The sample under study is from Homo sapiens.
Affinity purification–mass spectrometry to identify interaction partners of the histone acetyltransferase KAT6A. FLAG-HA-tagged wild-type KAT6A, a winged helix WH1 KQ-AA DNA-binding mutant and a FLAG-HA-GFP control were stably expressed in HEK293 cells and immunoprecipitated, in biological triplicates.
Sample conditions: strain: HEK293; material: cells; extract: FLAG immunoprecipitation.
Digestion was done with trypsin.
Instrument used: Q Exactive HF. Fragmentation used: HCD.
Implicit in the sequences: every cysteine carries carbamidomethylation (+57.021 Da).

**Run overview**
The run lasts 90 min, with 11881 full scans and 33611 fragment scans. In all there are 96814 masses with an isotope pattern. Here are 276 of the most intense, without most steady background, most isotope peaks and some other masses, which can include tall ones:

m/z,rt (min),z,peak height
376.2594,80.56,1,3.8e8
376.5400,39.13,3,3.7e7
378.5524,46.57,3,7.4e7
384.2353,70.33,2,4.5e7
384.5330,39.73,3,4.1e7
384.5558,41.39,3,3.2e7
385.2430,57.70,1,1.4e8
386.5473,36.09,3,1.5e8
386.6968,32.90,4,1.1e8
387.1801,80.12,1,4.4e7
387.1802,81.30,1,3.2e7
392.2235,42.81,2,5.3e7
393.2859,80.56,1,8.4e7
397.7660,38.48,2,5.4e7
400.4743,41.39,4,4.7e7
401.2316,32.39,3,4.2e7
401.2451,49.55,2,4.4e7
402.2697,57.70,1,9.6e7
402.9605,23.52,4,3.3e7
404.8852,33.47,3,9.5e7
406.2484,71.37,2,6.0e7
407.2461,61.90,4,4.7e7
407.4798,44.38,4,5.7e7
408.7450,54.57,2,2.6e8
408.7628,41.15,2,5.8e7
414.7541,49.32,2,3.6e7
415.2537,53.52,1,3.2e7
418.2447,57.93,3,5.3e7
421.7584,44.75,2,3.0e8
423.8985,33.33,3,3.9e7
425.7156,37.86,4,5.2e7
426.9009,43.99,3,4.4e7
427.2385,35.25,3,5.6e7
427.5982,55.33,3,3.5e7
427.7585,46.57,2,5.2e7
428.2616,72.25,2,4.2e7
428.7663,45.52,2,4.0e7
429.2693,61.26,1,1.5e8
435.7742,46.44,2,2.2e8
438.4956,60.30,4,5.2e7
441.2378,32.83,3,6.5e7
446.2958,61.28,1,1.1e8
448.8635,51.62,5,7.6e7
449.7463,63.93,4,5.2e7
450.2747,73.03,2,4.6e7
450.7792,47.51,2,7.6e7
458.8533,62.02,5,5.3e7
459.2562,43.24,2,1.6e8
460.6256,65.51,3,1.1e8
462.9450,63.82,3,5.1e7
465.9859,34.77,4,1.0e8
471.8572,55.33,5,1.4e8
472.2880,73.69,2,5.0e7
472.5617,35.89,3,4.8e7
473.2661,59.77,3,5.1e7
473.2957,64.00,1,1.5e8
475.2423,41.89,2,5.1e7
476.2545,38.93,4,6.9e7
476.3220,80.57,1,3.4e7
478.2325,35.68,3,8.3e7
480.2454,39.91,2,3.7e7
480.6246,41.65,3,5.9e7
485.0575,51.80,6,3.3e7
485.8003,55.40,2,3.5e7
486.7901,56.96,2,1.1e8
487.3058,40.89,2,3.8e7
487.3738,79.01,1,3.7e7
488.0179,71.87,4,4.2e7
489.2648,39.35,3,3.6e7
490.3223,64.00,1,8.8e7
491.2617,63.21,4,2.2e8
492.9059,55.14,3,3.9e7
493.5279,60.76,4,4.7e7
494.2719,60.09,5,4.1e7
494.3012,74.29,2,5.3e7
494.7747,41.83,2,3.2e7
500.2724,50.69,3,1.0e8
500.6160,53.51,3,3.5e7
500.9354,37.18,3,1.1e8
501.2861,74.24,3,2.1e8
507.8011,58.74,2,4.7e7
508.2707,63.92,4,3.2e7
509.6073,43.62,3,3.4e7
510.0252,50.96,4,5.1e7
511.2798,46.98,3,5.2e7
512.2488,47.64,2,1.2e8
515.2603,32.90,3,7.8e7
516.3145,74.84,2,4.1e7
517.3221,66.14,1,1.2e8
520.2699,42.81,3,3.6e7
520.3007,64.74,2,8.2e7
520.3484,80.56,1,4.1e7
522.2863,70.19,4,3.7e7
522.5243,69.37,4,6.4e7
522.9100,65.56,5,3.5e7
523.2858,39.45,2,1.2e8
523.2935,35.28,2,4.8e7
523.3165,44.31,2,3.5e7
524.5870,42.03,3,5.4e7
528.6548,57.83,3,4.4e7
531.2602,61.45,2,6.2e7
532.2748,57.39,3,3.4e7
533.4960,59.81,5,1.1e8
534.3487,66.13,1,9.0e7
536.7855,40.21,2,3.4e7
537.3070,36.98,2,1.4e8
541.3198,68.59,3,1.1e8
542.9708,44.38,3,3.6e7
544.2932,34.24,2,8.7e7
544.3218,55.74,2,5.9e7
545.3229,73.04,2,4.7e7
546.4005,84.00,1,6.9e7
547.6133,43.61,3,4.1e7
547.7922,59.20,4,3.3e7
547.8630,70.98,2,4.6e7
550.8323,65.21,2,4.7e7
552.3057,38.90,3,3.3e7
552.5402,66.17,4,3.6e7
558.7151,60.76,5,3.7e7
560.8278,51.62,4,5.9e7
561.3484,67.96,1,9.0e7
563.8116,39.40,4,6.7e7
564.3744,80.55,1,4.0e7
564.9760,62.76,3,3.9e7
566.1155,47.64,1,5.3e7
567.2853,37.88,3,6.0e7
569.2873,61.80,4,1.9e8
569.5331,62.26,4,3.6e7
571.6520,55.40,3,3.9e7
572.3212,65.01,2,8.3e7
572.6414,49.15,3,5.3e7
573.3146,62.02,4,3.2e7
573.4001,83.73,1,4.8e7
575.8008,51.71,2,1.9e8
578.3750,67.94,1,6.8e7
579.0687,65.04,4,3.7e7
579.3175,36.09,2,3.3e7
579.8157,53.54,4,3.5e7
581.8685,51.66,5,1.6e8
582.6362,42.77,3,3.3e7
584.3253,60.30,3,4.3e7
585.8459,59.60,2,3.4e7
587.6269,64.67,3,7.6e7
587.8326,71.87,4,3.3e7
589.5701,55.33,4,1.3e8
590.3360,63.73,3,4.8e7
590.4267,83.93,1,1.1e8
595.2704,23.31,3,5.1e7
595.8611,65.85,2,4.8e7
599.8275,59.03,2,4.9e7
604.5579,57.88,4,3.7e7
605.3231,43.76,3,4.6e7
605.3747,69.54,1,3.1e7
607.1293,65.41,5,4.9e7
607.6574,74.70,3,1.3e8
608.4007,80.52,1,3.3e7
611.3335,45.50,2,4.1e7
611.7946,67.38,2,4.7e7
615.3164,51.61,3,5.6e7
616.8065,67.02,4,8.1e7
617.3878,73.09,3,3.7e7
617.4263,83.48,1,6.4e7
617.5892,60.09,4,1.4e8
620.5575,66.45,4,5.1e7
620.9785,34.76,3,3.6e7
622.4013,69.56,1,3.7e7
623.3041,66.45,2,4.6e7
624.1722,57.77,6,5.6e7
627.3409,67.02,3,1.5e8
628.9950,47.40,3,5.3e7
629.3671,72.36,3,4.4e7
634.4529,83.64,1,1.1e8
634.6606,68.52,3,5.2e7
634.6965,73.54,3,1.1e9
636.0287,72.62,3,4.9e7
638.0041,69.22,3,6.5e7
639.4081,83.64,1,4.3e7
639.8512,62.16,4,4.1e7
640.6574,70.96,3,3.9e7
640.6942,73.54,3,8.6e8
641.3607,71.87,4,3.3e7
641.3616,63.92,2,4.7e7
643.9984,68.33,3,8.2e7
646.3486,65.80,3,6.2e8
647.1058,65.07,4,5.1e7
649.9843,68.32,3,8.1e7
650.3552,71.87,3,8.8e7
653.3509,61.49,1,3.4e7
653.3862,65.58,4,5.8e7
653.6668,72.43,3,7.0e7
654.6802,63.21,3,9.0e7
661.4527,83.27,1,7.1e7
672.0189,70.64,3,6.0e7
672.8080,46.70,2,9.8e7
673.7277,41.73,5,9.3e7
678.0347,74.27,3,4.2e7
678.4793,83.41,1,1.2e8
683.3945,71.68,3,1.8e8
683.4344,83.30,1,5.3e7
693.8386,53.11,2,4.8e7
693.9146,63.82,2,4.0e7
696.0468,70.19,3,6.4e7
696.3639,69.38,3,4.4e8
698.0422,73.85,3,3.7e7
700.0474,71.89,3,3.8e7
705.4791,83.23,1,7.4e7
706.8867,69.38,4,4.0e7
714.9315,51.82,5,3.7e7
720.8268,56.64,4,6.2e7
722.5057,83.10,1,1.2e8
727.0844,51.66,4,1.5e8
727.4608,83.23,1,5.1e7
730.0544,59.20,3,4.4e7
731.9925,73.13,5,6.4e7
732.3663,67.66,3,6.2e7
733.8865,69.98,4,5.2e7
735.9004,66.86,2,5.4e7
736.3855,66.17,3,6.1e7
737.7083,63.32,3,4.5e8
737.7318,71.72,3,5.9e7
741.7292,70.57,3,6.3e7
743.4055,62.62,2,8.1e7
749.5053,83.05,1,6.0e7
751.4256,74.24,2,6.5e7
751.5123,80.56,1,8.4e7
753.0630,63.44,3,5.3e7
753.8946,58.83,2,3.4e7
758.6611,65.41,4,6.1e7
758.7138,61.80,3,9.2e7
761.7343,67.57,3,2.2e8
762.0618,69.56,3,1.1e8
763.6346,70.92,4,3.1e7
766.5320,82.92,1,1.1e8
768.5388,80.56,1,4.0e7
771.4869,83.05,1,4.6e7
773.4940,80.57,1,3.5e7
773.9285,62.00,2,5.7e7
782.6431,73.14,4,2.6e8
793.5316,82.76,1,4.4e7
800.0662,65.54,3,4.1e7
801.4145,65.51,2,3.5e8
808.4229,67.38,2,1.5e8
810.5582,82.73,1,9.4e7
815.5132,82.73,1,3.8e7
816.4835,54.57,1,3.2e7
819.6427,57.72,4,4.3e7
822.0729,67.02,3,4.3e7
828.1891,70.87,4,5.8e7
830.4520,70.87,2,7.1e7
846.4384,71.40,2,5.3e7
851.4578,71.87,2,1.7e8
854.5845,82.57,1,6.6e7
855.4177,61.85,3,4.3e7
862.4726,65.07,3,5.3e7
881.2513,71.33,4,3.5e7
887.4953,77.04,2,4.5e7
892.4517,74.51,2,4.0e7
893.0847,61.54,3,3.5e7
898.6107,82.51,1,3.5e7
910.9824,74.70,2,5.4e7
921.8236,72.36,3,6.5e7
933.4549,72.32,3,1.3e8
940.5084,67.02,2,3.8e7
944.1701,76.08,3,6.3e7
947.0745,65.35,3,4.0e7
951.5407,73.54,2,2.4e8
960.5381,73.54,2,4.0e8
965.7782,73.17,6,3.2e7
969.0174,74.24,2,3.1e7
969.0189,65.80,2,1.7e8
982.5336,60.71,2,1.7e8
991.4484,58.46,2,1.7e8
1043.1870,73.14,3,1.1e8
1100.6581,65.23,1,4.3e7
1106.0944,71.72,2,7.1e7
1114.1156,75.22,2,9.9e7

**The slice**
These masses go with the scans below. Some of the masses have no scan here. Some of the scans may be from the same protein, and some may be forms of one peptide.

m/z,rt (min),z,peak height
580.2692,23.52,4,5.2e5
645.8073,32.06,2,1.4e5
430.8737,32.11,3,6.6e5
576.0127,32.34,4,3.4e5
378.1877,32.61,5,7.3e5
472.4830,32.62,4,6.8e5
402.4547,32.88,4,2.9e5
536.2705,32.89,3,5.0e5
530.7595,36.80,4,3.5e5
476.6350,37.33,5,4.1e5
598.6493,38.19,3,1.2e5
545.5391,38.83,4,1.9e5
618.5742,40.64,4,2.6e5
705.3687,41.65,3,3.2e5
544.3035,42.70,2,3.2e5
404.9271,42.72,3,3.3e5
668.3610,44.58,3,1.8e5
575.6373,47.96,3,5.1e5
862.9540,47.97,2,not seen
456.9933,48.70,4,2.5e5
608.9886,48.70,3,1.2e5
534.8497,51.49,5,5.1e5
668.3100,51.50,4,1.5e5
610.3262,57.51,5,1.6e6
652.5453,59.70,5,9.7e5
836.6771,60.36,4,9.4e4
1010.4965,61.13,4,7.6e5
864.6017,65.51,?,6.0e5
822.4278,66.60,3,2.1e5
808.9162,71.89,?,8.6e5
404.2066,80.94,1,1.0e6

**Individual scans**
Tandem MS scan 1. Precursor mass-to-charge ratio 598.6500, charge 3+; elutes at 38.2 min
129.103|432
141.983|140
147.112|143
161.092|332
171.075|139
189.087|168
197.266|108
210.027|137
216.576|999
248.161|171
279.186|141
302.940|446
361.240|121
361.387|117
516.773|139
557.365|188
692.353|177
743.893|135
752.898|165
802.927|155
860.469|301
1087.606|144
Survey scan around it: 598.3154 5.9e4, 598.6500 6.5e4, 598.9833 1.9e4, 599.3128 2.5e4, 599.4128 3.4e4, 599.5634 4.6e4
Assigned peaks: 147.112 -> y1, 248.161 -> y2, 361.240 -> y3, 557.365 -> y5, 279.186 -> y5++, 860.469 -> y8, 1087.606 -> y10, 802.927 -> y15++, 189.087 -> b2, 129.103 -> y1-H2O, 743.893 -> y14-NH3++, 171.075 -> b2-H2O, 161.092 -> a2
Match: TSTNSSKNLSESPVITK via the M+1 peak [very likely, 90%]

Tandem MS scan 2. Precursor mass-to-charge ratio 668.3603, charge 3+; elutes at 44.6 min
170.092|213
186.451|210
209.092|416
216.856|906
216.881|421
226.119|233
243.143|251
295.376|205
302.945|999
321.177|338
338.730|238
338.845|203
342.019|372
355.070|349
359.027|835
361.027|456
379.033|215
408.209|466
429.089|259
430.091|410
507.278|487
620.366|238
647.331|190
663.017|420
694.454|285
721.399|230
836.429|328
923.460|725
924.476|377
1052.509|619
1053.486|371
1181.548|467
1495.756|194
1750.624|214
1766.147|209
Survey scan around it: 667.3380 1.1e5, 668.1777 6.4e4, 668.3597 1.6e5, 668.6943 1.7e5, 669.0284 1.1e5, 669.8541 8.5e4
Assigned peaks: 321.177 -> y3, 408.209 -> y4, 507.278 -> y5, 620.366 -> y6, 721.399 -> y7, 836.429 -> y8, 923.460 -> y9, 1052.509 -> y10, 1181.548 -> y11, 243.143 -> b2, 694.454 -> b6, 226.119 -> b2-NH3, 338.730 -> b6-H2O++
Match: NKKPLIQEESDTIVSSSK [near certain, 99%]

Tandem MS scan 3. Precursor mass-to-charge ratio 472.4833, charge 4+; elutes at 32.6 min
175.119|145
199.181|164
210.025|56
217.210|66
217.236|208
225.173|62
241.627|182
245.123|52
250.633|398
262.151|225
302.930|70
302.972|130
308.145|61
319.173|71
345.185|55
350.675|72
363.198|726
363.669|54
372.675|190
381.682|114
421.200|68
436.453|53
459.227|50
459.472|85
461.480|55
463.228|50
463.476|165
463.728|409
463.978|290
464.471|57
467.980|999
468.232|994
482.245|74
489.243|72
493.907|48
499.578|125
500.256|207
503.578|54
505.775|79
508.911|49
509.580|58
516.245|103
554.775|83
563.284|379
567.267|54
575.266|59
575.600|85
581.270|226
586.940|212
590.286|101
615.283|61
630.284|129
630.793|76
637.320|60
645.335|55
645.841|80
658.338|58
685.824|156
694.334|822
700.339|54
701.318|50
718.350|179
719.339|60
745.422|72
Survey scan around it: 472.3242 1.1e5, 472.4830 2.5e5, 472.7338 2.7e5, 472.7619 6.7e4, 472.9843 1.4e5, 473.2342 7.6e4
Assigned peaks: 175.119 -> y1, 262.151 -> y2, 363.198 -> y3, 500.256 -> y4, 250.633 -> y4++, 615.283 -> y5, 308.145 -> y5++, 381.682 -> y6++, 421.200 -> y10+++, 516.245 -> y12+++, 586.940 -> y14+++, 505.775 -> b8++, 563.284 -> b9++, 694.334 -> b11++, 463.228 -> b11+++, 508.911 -> b12+++, 245.123 -> y2-NH3, 345.185 -> y3-H2O, 482.245 -> y4-H2O, 241.627 -> y4-H2O++, 372.675 -> y6-H2O++, 554.775 -> b9-NH3++, 685.824 -> b11-NH3++, 467.980 -> prec-H2O++++, 468.232 -> prec-NH3++++
Match: KPDRERVEDFDHTSR [near certain, 99%]

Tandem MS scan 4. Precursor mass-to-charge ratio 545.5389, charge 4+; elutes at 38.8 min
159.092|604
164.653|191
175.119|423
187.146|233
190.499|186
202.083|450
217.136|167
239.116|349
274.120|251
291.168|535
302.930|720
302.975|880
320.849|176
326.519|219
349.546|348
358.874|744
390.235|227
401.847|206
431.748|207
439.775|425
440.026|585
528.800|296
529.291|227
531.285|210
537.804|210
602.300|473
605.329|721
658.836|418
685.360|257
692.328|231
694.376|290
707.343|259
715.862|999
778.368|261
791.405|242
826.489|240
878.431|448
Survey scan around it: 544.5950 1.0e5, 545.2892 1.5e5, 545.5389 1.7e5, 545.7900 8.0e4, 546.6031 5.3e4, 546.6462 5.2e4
Assigned peaks: 291.168 -> y3, 390.235 -> y4, 605.329 -> y6, 791.405 -> y7, 878.431 -> y8, 239.116 -> b2, 326.519 -> b9+++, 537.804 -> b10++, 358.874 -> b10+++, 694.376 -> b13++, 431.748 -> b8-H2O++, 528.800 -> b10-H2O++, 529.291 -> b10-NH3++, 685.360 -> b13-H2O++, 274.120 -> int SW, 159.092 -> imm. W
Match: HTSKNLKAPPPESWNTVSGK via the M+1 peak [very likely, 90%]

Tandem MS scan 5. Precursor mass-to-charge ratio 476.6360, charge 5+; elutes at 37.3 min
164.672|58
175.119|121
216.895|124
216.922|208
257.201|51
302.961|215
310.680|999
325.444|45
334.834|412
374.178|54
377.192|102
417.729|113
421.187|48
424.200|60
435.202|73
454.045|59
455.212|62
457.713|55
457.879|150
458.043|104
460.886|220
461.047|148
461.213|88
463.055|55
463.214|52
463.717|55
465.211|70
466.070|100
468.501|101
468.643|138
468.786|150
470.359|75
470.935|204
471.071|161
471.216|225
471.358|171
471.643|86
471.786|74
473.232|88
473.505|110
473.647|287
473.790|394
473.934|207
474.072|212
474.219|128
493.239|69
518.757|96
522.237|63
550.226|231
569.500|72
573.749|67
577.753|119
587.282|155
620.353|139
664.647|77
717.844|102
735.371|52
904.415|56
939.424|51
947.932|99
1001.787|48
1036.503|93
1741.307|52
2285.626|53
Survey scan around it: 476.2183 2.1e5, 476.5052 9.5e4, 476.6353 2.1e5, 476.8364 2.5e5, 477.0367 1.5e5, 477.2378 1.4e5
Assigned peaks: 620.353 -> y5, 310.680 -> y5++, 735.371 -> y6, 417.729 -> y7++, 1036.503 -> y9, 518.757 -> y9++, 587.282 -> y10++, 717.844 -> y12++, 904.415 -> y16++, 947.932 -> y17++, 664.647 -> y18+++, 939.424 -> y17-NH3++, 473.232 -> prec-NH3^5, 377.192 -> int YRG, 435.202 -> int DYR
Match: MKKPSTSGQNFHSDVDYRGPK [very likely, 90%]

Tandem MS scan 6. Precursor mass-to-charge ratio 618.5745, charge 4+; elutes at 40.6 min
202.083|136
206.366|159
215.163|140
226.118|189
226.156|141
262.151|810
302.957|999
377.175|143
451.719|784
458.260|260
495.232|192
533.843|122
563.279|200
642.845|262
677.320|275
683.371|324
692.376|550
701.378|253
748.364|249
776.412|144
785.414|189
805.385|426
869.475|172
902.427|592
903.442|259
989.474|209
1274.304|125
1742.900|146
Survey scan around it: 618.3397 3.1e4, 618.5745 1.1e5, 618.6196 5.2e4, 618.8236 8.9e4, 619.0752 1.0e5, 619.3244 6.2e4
Assigned peaks: 262.151 -> y2, 377.175 -> y3, 563.279 -> y5, 677.320 -> y6, 748.364 -> y7, 805.385 -> y8, 902.427 -> y9, 451.719 -> y9++, 989.474 -> y10, 495.232 -> y10++, 458.260 -> b4, 701.378 -> b6, 642.845 -> b12++, 692.376 -> b13++, 785.414 -> b15++, 683.371 -> b6-H2O, 776.412 -> b15-H2O++, 202.083 -> int NS, 226.118 -> int PGA, 226.156 -> int PK
Match: TEKVKDPKTAADVVSPGANSVDSR [near certain, 99%]

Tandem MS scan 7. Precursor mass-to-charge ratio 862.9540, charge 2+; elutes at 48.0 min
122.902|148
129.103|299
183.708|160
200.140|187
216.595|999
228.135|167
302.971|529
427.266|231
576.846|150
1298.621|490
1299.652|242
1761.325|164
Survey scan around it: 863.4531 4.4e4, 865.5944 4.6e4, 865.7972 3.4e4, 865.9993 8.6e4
Assigned peaks: 1298.621 -> y12, 228.135 -> b2, 427.266 -> b4, 129.103 -> y1-H2O, 200.140 -> a2
Match: NLKAPPPESWNTVSGK [toss-up, 60%]

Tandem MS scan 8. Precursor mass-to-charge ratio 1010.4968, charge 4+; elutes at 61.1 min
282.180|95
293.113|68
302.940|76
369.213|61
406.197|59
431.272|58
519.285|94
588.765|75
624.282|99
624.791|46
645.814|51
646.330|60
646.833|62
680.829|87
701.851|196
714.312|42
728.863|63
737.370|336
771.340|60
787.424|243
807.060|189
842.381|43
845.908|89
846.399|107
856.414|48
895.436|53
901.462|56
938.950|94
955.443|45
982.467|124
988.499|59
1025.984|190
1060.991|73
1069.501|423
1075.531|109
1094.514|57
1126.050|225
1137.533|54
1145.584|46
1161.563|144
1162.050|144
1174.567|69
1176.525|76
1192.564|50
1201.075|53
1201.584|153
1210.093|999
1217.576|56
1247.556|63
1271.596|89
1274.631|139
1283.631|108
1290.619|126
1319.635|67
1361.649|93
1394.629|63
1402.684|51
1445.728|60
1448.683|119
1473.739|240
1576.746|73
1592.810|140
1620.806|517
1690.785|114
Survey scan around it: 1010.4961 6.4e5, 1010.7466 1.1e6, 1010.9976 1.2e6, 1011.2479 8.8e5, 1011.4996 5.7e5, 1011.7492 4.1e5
Assigned peaks: 431.272 -> y3, 787.424 -> y6, 901.462 -> y7, 988.499 -> y8, 1075.531 -> y9, 1290.619 -> y11, 645.814 -> y11++, 1361.649 -> y12, 1448.683 -> y13, 1576.746 -> y14, 1690.785 -> y15, 845.908 -> y15++, 895.436 -> y16++, 938.950 -> y17++, 982.467 -> y18++, 1025.984 -> y19++, 1069.501 -> y20++, 1126.050 -> y21++, 1161.563 -> y22++, 1210.093 -> y23++, 807.060 -> y23+++, 1283.631 -> y24++, 1271.596 -> y34+++, 519.285 -> b4, 1145.584 -> b9, 1274.631 -> b10, 1402.684 -> b11, 701.851 -> b11++, 1473.739 -> b12, 737.370 -> b12++, 1620.806 -> b13, 1060.991 -> y20-NH3++, 1201.075 -> y23-H2O++, 1201.584 -> y23-NH3++, 728.863 -> b12-NH3++, 1592.810 -> a13, 282.180 -> int PAL, 293.113 -> int YE, 369.213 -> int PALS, 406.197 -> int LYE
Match: LLYEIQNRDEQAFPALSSSSVNQSASQSSNPCVQRK [near certain, 99%]

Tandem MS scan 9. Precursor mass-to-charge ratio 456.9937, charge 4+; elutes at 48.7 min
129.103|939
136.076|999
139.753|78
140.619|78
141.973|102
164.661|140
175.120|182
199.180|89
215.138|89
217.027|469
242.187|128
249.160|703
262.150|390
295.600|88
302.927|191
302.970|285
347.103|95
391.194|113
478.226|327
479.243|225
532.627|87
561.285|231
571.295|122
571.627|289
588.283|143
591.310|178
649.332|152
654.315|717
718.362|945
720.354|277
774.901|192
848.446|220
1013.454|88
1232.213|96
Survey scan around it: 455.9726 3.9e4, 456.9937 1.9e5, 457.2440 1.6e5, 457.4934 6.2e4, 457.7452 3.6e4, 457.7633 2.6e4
Assigned peaks: 175.120 -> y1, 262.150 -> y2, 391.194 -> y3, 478.226 -> y4, 591.310 -> y5, 720.354 -> y6, 848.446 -> y7, 561.285 -> y9++, 654.315 -> y11++, 718.362 -> y12++, 479.243 -> y12+++, 774.901 -> y13++, 571.295 -> y14+++, 249.160 -> a2, 242.187 -> int LK, 347.103 -> int GEC, 136.076 -> imm. Y
Match: IYLKGECLKEISESR [near certain, 99%]

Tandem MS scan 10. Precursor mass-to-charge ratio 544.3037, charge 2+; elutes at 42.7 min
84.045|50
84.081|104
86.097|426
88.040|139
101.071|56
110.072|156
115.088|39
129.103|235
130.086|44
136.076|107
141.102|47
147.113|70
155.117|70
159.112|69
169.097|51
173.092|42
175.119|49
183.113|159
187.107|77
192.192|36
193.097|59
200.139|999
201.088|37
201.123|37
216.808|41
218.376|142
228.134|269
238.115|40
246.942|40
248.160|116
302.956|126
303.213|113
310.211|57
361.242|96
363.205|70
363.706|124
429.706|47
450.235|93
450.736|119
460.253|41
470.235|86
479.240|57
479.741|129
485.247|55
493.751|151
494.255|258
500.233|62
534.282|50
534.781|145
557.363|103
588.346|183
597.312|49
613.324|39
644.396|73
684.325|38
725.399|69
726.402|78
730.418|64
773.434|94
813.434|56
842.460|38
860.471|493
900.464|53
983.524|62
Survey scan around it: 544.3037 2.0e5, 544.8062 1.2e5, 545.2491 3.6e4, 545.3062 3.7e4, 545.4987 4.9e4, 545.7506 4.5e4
Assigned peaks: 147.113 -> y1, 248.160 -> y2, 361.242 -> y3, 557.363 -> y5, 644.396 -> y6, 773.434 -> y7, 860.471 -> y8, 228.134 -> b2, 129.103 -> y1-H2O, 130.086 -> y1-NH3, 842.460 -> y8-H2O, 200.139 -> a2, 310.211 -> int PVI, 84.045 -> imm. E-H2O, 84.081 -> imm. K-NH3, 86.097 -> imm. L/I
Match: NLSESPVITK [near certain, 99%]

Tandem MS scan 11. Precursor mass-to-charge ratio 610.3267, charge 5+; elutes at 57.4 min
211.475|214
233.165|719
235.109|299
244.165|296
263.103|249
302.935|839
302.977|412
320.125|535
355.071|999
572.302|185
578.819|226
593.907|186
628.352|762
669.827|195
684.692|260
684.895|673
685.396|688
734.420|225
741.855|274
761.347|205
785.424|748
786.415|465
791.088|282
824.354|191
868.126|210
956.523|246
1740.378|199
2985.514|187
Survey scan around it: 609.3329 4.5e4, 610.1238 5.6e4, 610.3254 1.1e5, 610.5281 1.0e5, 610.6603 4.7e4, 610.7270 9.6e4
Assigned peaks: 578.819 -> y10++, 628.352 -> y11++, 684.895 -> y12++, 734.420 -> y13++, 741.855 -> b14++, 233.165 -> a2, 685.396 -> y12++ isotope
Match: FLNADVQGIHSENGPVLVEELGKKHTSK via the M+1 peak [toss-up, 60%]

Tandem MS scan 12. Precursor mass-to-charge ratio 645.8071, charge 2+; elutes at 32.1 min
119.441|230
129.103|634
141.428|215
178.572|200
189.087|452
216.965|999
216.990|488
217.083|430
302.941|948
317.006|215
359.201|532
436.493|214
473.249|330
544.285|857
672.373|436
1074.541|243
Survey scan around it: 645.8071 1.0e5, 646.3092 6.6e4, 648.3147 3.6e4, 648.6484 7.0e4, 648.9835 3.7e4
Assigned peaks: 359.201 -> y3, 544.285 -> y5, 672.373 -> y6, 473.249 -> y8++, 1074.541 -> y9, 217.083 -> b2, 189.087 -> a2
Match: SEESWKGQPSR [near certain, 99%]

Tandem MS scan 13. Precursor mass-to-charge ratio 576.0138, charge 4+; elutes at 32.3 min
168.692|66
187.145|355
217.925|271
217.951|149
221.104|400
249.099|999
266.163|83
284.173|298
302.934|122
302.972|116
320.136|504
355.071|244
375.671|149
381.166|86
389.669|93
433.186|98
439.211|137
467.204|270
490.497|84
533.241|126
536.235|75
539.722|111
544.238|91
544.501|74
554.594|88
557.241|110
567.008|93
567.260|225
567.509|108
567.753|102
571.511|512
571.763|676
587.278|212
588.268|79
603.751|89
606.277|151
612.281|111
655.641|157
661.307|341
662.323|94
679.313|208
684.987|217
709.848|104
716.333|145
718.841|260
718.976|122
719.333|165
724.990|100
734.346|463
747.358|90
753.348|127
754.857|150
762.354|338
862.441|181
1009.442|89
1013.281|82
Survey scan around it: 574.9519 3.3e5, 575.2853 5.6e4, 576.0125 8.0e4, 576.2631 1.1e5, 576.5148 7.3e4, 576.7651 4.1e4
Assigned peaks: 284.173 -> y2, 587.278 -> y5, 734.346 -> y6, 862.441 -> y7, 718.841 -> y13++, 762.354 -> y14++, 612.281 -> y17+++, 661.307 -> y18+++, 684.987 -> y19+++, 249.099 -> b2, 320.136 -> b3, 467.204 -> b4, 389.669 -> b7++, 433.186 -> b8++, 1009.442 -> b19++, 718.976 -> b20+++, 266.163 -> y2-H2O, 716.333 -> y6-H2O, 709.848 -> y13-H2O++, 753.348 -> y14-H2O++, 536.235 -> b5-H2O, 539.722 -> b11-H2O++, 603.751 -> b12-H2O++, 221.104 -> a2, 439.211 -> a4, 571.511 -> prec-H2O++++, 571.763 -> prec-NH3++++
Match: [-17.0265]-QHAFSSHSSGSQSQKFSSEHK [near certain, 99%]

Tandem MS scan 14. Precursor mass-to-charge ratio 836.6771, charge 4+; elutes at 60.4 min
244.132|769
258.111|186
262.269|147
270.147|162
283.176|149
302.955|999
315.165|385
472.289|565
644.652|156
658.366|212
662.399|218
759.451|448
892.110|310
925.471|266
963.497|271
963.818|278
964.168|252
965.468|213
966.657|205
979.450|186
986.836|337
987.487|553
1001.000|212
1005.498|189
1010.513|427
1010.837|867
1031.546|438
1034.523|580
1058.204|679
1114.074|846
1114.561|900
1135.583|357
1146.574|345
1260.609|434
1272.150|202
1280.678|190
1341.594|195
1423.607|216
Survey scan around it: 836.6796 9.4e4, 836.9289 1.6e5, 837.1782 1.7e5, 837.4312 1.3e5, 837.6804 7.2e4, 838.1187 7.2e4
Assigned peaks: 472.289 -> y4, 1031.546 -> y10, 1146.574 -> y11, 1260.609 -> y12, 965.468 -> y18++, 1114.074 -> y21++, 986.836 -> y28+++, 1010.513 -> y29+++, 244.132 -> b3, 315.165 -> b4, 258.111 -> int AAD
Match: TAAAAADVNGFKPLSGNEQLKNN[+0.9840]GNSTSLPLSR [very likely, 90%]

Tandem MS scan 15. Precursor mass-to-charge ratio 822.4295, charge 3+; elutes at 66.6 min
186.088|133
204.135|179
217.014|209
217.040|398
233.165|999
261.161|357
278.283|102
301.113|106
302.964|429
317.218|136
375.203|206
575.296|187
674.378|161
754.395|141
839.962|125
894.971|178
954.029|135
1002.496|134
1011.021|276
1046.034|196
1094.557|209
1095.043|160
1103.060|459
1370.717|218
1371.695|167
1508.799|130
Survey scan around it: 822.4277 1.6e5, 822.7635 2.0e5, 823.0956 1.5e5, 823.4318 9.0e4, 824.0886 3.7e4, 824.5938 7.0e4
Assigned peaks: 204.135 -> y2, 317.218 -> y3, 575.296 -> y5, 674.378 -> y6, 1370.717 -> y13, 754.395 -> y14++, 1046.034 -> y20++, 1103.060 -> y21++, 261.161 -> b2, 375.203 -> b3, 894.971 -> y17-NH3++, 1094.557 -> y21-NH3++, 233.165 -> a2, 186.088 -> int NA, 301.113 -> int NAD
Match: FLNADVQGIHSENGPVLVEELGK [very likely, 90%]

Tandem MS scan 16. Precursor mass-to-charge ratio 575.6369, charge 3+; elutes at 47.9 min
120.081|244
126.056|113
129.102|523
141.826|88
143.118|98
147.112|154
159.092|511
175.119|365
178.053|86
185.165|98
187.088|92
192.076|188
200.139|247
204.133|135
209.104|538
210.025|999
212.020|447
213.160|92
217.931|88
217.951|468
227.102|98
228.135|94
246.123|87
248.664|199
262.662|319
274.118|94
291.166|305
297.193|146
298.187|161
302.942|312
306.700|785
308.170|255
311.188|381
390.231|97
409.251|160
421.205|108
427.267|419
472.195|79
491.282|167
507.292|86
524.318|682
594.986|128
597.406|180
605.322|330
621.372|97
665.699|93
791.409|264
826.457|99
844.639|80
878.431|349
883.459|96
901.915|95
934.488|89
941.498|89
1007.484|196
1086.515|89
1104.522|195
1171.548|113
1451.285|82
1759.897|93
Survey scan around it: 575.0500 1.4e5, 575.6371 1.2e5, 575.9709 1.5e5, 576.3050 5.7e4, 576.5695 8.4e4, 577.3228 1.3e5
Assigned peaks: 147.112 -> y1, 204.133 -> y2, 291.166 -> y3, 390.231 -> y4, 491.282 -> y5, 605.322 -> y6, 791.409 -> y7, 878.431 -> y8, 1007.484 -> y9, 1104.522 -> y10, 228.135 -> b2, 427.267 -> b4, 524.318 -> b5, 262.662 -> b5++, 621.372 -> b6, 311.188 -> b6++, 934.488 -> b9, 129.102 -> y1-H2O, 1086.515 -> y10-H2O, 409.251 -> b4-H2O, 507.292 -> b5-NH3, 200.139 -> a2, 227.102 -> int PE, 246.123 -> int SW-CO, 274.118 -> int SW, 297.193 -> int KAP, 421.205 -> int PPPE, 159.092 -> imm. W
Match: NLKAPPPESWNTVSGK [near certain, 99%]

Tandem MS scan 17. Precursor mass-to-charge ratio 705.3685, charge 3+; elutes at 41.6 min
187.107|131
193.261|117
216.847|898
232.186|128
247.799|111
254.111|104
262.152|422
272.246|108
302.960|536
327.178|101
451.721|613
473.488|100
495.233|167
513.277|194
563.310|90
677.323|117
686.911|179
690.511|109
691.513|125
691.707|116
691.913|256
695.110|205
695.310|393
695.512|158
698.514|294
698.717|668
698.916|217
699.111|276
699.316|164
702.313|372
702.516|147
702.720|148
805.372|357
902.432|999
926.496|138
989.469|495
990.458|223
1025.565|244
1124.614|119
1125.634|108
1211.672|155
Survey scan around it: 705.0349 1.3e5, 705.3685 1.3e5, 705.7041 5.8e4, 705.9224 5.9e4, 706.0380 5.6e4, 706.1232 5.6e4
Assigned peaks: 262.152 -> y2, 677.323 -> y6, 805.372 -> y8, 902.432 -> y9, 451.721 -> y9++, 989.469 -> y10, 495.233 -> y10++, 926.496 -> b9, 1025.565 -> b10, 513.277 -> b10++, 1211.672 -> b12
Match: VKDPKTAADVVSPGANSVDSR via the M+1 peak [very likely, 90%]

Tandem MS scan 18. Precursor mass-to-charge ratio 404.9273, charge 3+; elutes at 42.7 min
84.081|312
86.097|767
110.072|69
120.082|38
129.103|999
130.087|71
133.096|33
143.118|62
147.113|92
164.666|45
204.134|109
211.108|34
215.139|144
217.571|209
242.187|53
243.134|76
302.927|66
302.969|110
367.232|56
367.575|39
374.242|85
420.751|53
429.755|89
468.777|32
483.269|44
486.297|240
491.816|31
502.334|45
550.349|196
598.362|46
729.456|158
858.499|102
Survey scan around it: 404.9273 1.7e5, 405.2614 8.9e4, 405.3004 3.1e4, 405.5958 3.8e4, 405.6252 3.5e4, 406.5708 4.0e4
Assigned peaks: 147.113 -> y1, 204.134 -> y2, 374.242 -> y4, 502.334 -> y5, 729.456 -> y8, 858.499 -> y9, 429.755 -> y9++, 486.297 -> y10++, 550.349 -> y11++, 367.232 -> y11+++, 242.187 -> b2, 598.362 -> b6, 129.103 -> y1-H2O, 130.087 -> y1-NH3, 420.751 -> y9-H2O++, 215.139 -> int LE-CO, 243.134 -> int LE, 84.081 -> imm. K-NH3, 86.097 -> imm. L/I
Match: IKLEGGIKGIGK [near certain, 99%]

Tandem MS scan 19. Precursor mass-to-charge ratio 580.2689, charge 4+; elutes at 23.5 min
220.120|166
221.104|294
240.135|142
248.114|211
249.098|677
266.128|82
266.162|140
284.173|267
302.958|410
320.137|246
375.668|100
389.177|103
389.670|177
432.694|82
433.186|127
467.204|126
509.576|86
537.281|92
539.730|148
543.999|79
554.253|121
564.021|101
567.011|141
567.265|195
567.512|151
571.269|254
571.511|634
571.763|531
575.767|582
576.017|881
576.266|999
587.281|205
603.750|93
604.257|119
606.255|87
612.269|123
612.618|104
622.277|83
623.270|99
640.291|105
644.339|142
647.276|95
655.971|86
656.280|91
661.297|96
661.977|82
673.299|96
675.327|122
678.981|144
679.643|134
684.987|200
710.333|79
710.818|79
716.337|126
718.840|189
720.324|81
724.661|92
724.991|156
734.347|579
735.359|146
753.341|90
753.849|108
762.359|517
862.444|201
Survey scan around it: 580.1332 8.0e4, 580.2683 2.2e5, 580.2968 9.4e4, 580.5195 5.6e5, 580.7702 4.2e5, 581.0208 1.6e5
Relative to scan 13, this peptide measures about 17.02 Da heavier. Shared peaks include that scan's y2, y5, y6, y7, y13++, y14++, y18+++ and y19+++. Shifted by that mass, divided by the ion's charge: scan 13's b20+++ to 724.661.
Assigned peaks: 284.173 -> y2, 587.281 -> y5, 734.347 -> y6, 862.444 -> y7, 675.327 -> y12++, 718.840 -> y13++, 762.359 -> y14++, 554.253 -> y15+++, 661.297 -> y18+++, 684.987 -> y19+++, 266.128 -> b2, 571.269 -> b5, 678.981 -> b19+++, 724.661 -> b20+++, 266.162 -> y2-H2O, 716.337 -> y6-H2O, 710.333 -> y13-NH3++, 753.341 -> y14-H2O++, 753.849 -> y14-NH3++, 248.114 -> b2-H2O, 249.098 -> b2-NH3, 320.137 -> b3-NH3, 467.204 -> b4-NH3, 640.291 -> b6-H2O, 389.177 -> b7-H2O++, 389.670 -> b7-NH3++, 432.694 -> b8-H2O++, 433.186 -> b8-NH3++, 612.269 -> b12-H2O++, 656.280 -> b13-NH3++, 575.767 -> prec-H2O++++, 576.017 -> prec-NH3++++, 576.266 -> prec-NH3++++ isotope, 724.991 -> b20+++ isotope
Match: QHAFSSHSSGSQSQKFSSEHK [near certain, 99%]

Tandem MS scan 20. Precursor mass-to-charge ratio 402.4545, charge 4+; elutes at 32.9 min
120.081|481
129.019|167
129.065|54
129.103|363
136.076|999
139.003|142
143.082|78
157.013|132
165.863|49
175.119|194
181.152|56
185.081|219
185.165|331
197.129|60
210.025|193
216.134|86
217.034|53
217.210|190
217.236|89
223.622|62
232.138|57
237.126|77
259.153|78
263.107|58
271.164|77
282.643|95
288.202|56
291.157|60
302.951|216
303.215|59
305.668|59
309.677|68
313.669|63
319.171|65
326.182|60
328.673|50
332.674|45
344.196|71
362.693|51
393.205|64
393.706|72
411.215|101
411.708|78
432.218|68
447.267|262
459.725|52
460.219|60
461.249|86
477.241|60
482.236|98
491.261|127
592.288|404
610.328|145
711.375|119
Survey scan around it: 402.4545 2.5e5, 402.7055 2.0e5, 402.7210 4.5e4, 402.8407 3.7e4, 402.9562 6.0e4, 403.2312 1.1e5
Assigned peaks: 303.215 -> y2, 447.267 -> y4, 610.328 -> y5, 305.668 -> y5++, 711.375 -> y6, 477.241 -> y8++, 216.134 -> b2, 344.196 -> b3, 491.261 -> b4, 129.103 -> y1-H2O, 411.215 -> y7-H2O++, 411.708 -> y7-NH3++, 326.182 -> b3-H2O, 237.126 -> b4-H2O++, 120.081 -> imm. F, 136.076 -> imm. Y
Match: SKQFYNQTYGSRK [near certain, 99%]

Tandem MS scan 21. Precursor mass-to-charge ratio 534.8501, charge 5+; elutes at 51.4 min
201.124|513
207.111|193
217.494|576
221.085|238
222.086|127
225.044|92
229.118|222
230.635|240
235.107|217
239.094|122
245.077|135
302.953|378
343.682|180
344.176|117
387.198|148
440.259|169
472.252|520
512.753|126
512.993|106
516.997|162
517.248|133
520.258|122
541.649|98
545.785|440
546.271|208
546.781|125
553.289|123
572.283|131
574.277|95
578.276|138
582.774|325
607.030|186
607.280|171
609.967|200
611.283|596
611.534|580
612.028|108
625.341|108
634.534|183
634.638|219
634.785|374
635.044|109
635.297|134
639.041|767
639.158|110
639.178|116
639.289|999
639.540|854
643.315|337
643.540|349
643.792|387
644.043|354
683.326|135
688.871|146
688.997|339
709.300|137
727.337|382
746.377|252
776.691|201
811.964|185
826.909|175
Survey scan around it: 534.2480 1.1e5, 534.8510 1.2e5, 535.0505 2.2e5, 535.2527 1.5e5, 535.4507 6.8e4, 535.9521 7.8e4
Assigned peaks: 230.635 -> y3++, 343.682 -> y5++, 387.198 -> y6++, 472.252 -> y8++, 545.785 -> y9++, 643.315 -> y16+++, 688.997 -> y17+++, 727.337 -> y18+++, 229.118 -> b2, 709.300 -> b12++, 572.283 -> y4-NH3, 201.124 -> a2
Match: VEDFDHTSRESNYFGLSPEERR [very likely, 90%]

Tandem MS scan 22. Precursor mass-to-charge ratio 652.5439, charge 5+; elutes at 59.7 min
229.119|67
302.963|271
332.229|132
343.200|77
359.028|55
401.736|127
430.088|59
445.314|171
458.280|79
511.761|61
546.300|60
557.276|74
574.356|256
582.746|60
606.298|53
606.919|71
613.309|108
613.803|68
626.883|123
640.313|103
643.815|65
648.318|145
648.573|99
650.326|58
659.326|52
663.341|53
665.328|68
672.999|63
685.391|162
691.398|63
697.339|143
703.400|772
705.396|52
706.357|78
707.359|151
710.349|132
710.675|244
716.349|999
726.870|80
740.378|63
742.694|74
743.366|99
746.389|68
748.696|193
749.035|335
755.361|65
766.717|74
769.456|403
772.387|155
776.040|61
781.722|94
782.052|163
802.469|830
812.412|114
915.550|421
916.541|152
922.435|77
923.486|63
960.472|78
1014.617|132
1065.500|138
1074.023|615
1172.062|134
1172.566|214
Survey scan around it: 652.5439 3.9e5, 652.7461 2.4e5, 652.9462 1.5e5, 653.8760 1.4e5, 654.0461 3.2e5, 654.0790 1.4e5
Assigned peaks: 332.229 -> y3, 445.314 -> y4, 574.356 -> y5, 703.400 -> y6, 802.469 -> y7, 401.736 -> y7++, 915.550 -> y8, 458.280 -> y8++, 1014.617 -> y9, 229.119 -> b2, 665.328 -> b6, 812.412 -> b7, 613.309 -> b11++, 726.870 -> b13++, 659.326 -> b18+++, 697.339 -> b19+++, 1074.023 -> b20++, 716.349 -> b20+++, 748.696 -> b21+++, 1172.062 -> b22++, 781.722 -> b22+++, 685.391 -> y6-H2O, 343.200 -> y6-H2O++, 648.318 -> b6-NH3, 511.761 -> b9-NH3++, 1065.500 -> b20-NH3++, 749.035 -> b21+++ isotope, 782.052 -> b22+++ isotope, 1172.566 -> b22++ isotope
Match: LDHNGKFLNADVQGIHSENGPVLVEELGKK via the M+1 peak [very likely, 90%]; or LDHNGKFLNADVQGIHSEN[+0.9840]GPVLVEELGKK [long shot, 5%]
The 1 Da shift has two readings: isotope or deamidation.

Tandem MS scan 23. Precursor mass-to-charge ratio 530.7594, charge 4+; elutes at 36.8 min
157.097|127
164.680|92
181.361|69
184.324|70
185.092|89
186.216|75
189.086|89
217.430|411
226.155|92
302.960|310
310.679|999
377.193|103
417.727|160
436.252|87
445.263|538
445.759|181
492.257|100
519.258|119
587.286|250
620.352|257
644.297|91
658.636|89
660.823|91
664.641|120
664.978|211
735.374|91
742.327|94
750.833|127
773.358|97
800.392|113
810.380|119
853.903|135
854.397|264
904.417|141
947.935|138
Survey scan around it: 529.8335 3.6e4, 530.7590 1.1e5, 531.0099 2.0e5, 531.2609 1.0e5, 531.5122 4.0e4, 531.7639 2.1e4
Relative to scan 5, this peptide measures about 259.14 Da lighter. The peaks in common include that scan's y5, y5++, y6, y7++, y10++, y16++, y17++ and y18+++.
Assigned peaks: 620.352 -> y5, 310.679 -> y5++, 735.374 -> y6, 417.727 -> y7++, 587.286 -> y10++, 660.823 -> y11++, 810.380 -> y14++, 853.903 -> y15++, 904.417 -> y16++, 947.935 -> y17++, 664.641 -> y18+++, 226.155 -> b2, 157.097 -> b3++, 800.392 -> b8, 750.833 -> b14++, 658.636 -> b18+++, 773.358 -> y13-NH3++, 742.327 -> b14-NH3++, 185.092 -> int PS, 189.086 -> int ST, 377.193 -> int YRG, 664.978 -> y18+++ isotope
Match: KPSTSGQNFHSDVDYRGPK [near certain, 99%]

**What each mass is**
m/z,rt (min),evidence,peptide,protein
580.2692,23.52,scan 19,QHAFSSHSSGSQSQKFSSEHK,OTUD4
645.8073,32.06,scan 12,SEESWKGQPSR,OTUD4
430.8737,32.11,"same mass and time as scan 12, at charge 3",SEESWKGQPSR,OTUD4
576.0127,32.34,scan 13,[-17.0265]-QHAFSSHSSGSQSQKFSSEHK,OTUD4
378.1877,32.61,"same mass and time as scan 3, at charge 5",KPDRERVEDFDHTSR,OTUD4
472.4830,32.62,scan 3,KPDRERVEDFDHTSR,OTUD4
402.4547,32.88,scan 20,SKQFYNQTYGSRK,OTUD4
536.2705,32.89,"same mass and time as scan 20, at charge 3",SKQFYNQTYGSRK,OTUD4
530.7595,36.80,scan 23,KPSTSGQNFHSDVDYRGPK,OTUD4
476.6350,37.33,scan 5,MKKPSTSGQNFHSDVDYRGPK,OTUD4
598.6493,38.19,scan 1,TSTNSSKNLSESPVITK via the M+1 peak,BPTF
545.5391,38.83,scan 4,HTSKNLKAPPPESWNTVSGK via the M+1 peak,OTUD4
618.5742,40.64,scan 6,TEKVKDPKTAADVVSPGANSVDSR,OTUD4
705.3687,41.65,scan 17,VKDPKTAADVVSPGANSVDSR via the M+1 peak,OTUD4
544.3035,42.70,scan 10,NLSESPVITK,BPTF
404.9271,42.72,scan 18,IKLEGGIKGIGK,BPTF
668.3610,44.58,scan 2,NKKPLIQEESDTIVSSSK,BPTF
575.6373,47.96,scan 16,NLKAPPPESWNTVSGK,OTUD4
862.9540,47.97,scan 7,NLKAPPPESWNTVSGK (uncertain),"OTUD4, if the peptide is right"
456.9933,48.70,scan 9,IYLKGECLKEISESR,BPTF
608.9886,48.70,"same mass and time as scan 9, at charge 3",IYLKGECLKEISESR,BPTF
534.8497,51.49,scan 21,VEDFDHTSRESNYFGLSPEERR,OTUD4
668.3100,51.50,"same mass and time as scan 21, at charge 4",VEDFDHTSRESNYFGLSPEERR,OTUD4
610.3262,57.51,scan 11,FLNADVQGIHSENGPVLVEELGKKHTSK via the M+1 peak (uncertain),"OTUD4, if the peptide is right"
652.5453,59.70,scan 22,LDHNGKFLNADVQGIHSENGPVLVEELGKK via the M+1 peak,OTUD4
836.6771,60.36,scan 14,TAAAAADVNGFKPLSGNEQLKNN[+0.9840]GNSTSLPLSR,OTUD4
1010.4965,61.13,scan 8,LLYEIQNRDEQAFPALSSSSVNQSASQSSNPCVQRK,OTUD4
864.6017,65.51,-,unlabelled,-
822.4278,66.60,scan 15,FLNADVQGIHSENGPVLVEELGK,OTUD4
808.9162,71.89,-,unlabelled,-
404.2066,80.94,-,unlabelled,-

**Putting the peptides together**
- Scans 1, 2, 9, 10 and 18: 5 peptides of Nucleosome-remodeling factor subunit BPTF (BPTF, Q12830). These scans cover residues 1208-1236, 1359-1376 and 1542-1556 of its 3046 residues.
- Scans 3, 4, 5, 6, 8, 12, 13, 14, 15, 16, 17, 19, 20, 21, 22 and 23: 15 peptides of OTU domain-containing protein 4 (OTUD4, Q01804). These scans cover residues 213-245, 294-343, 345-365, 389-409, 421-448, 458-493, 992-1015, 1039-1051 and 1069-1079 of its 1114 residues. Scans 7 and 11 may belong here too.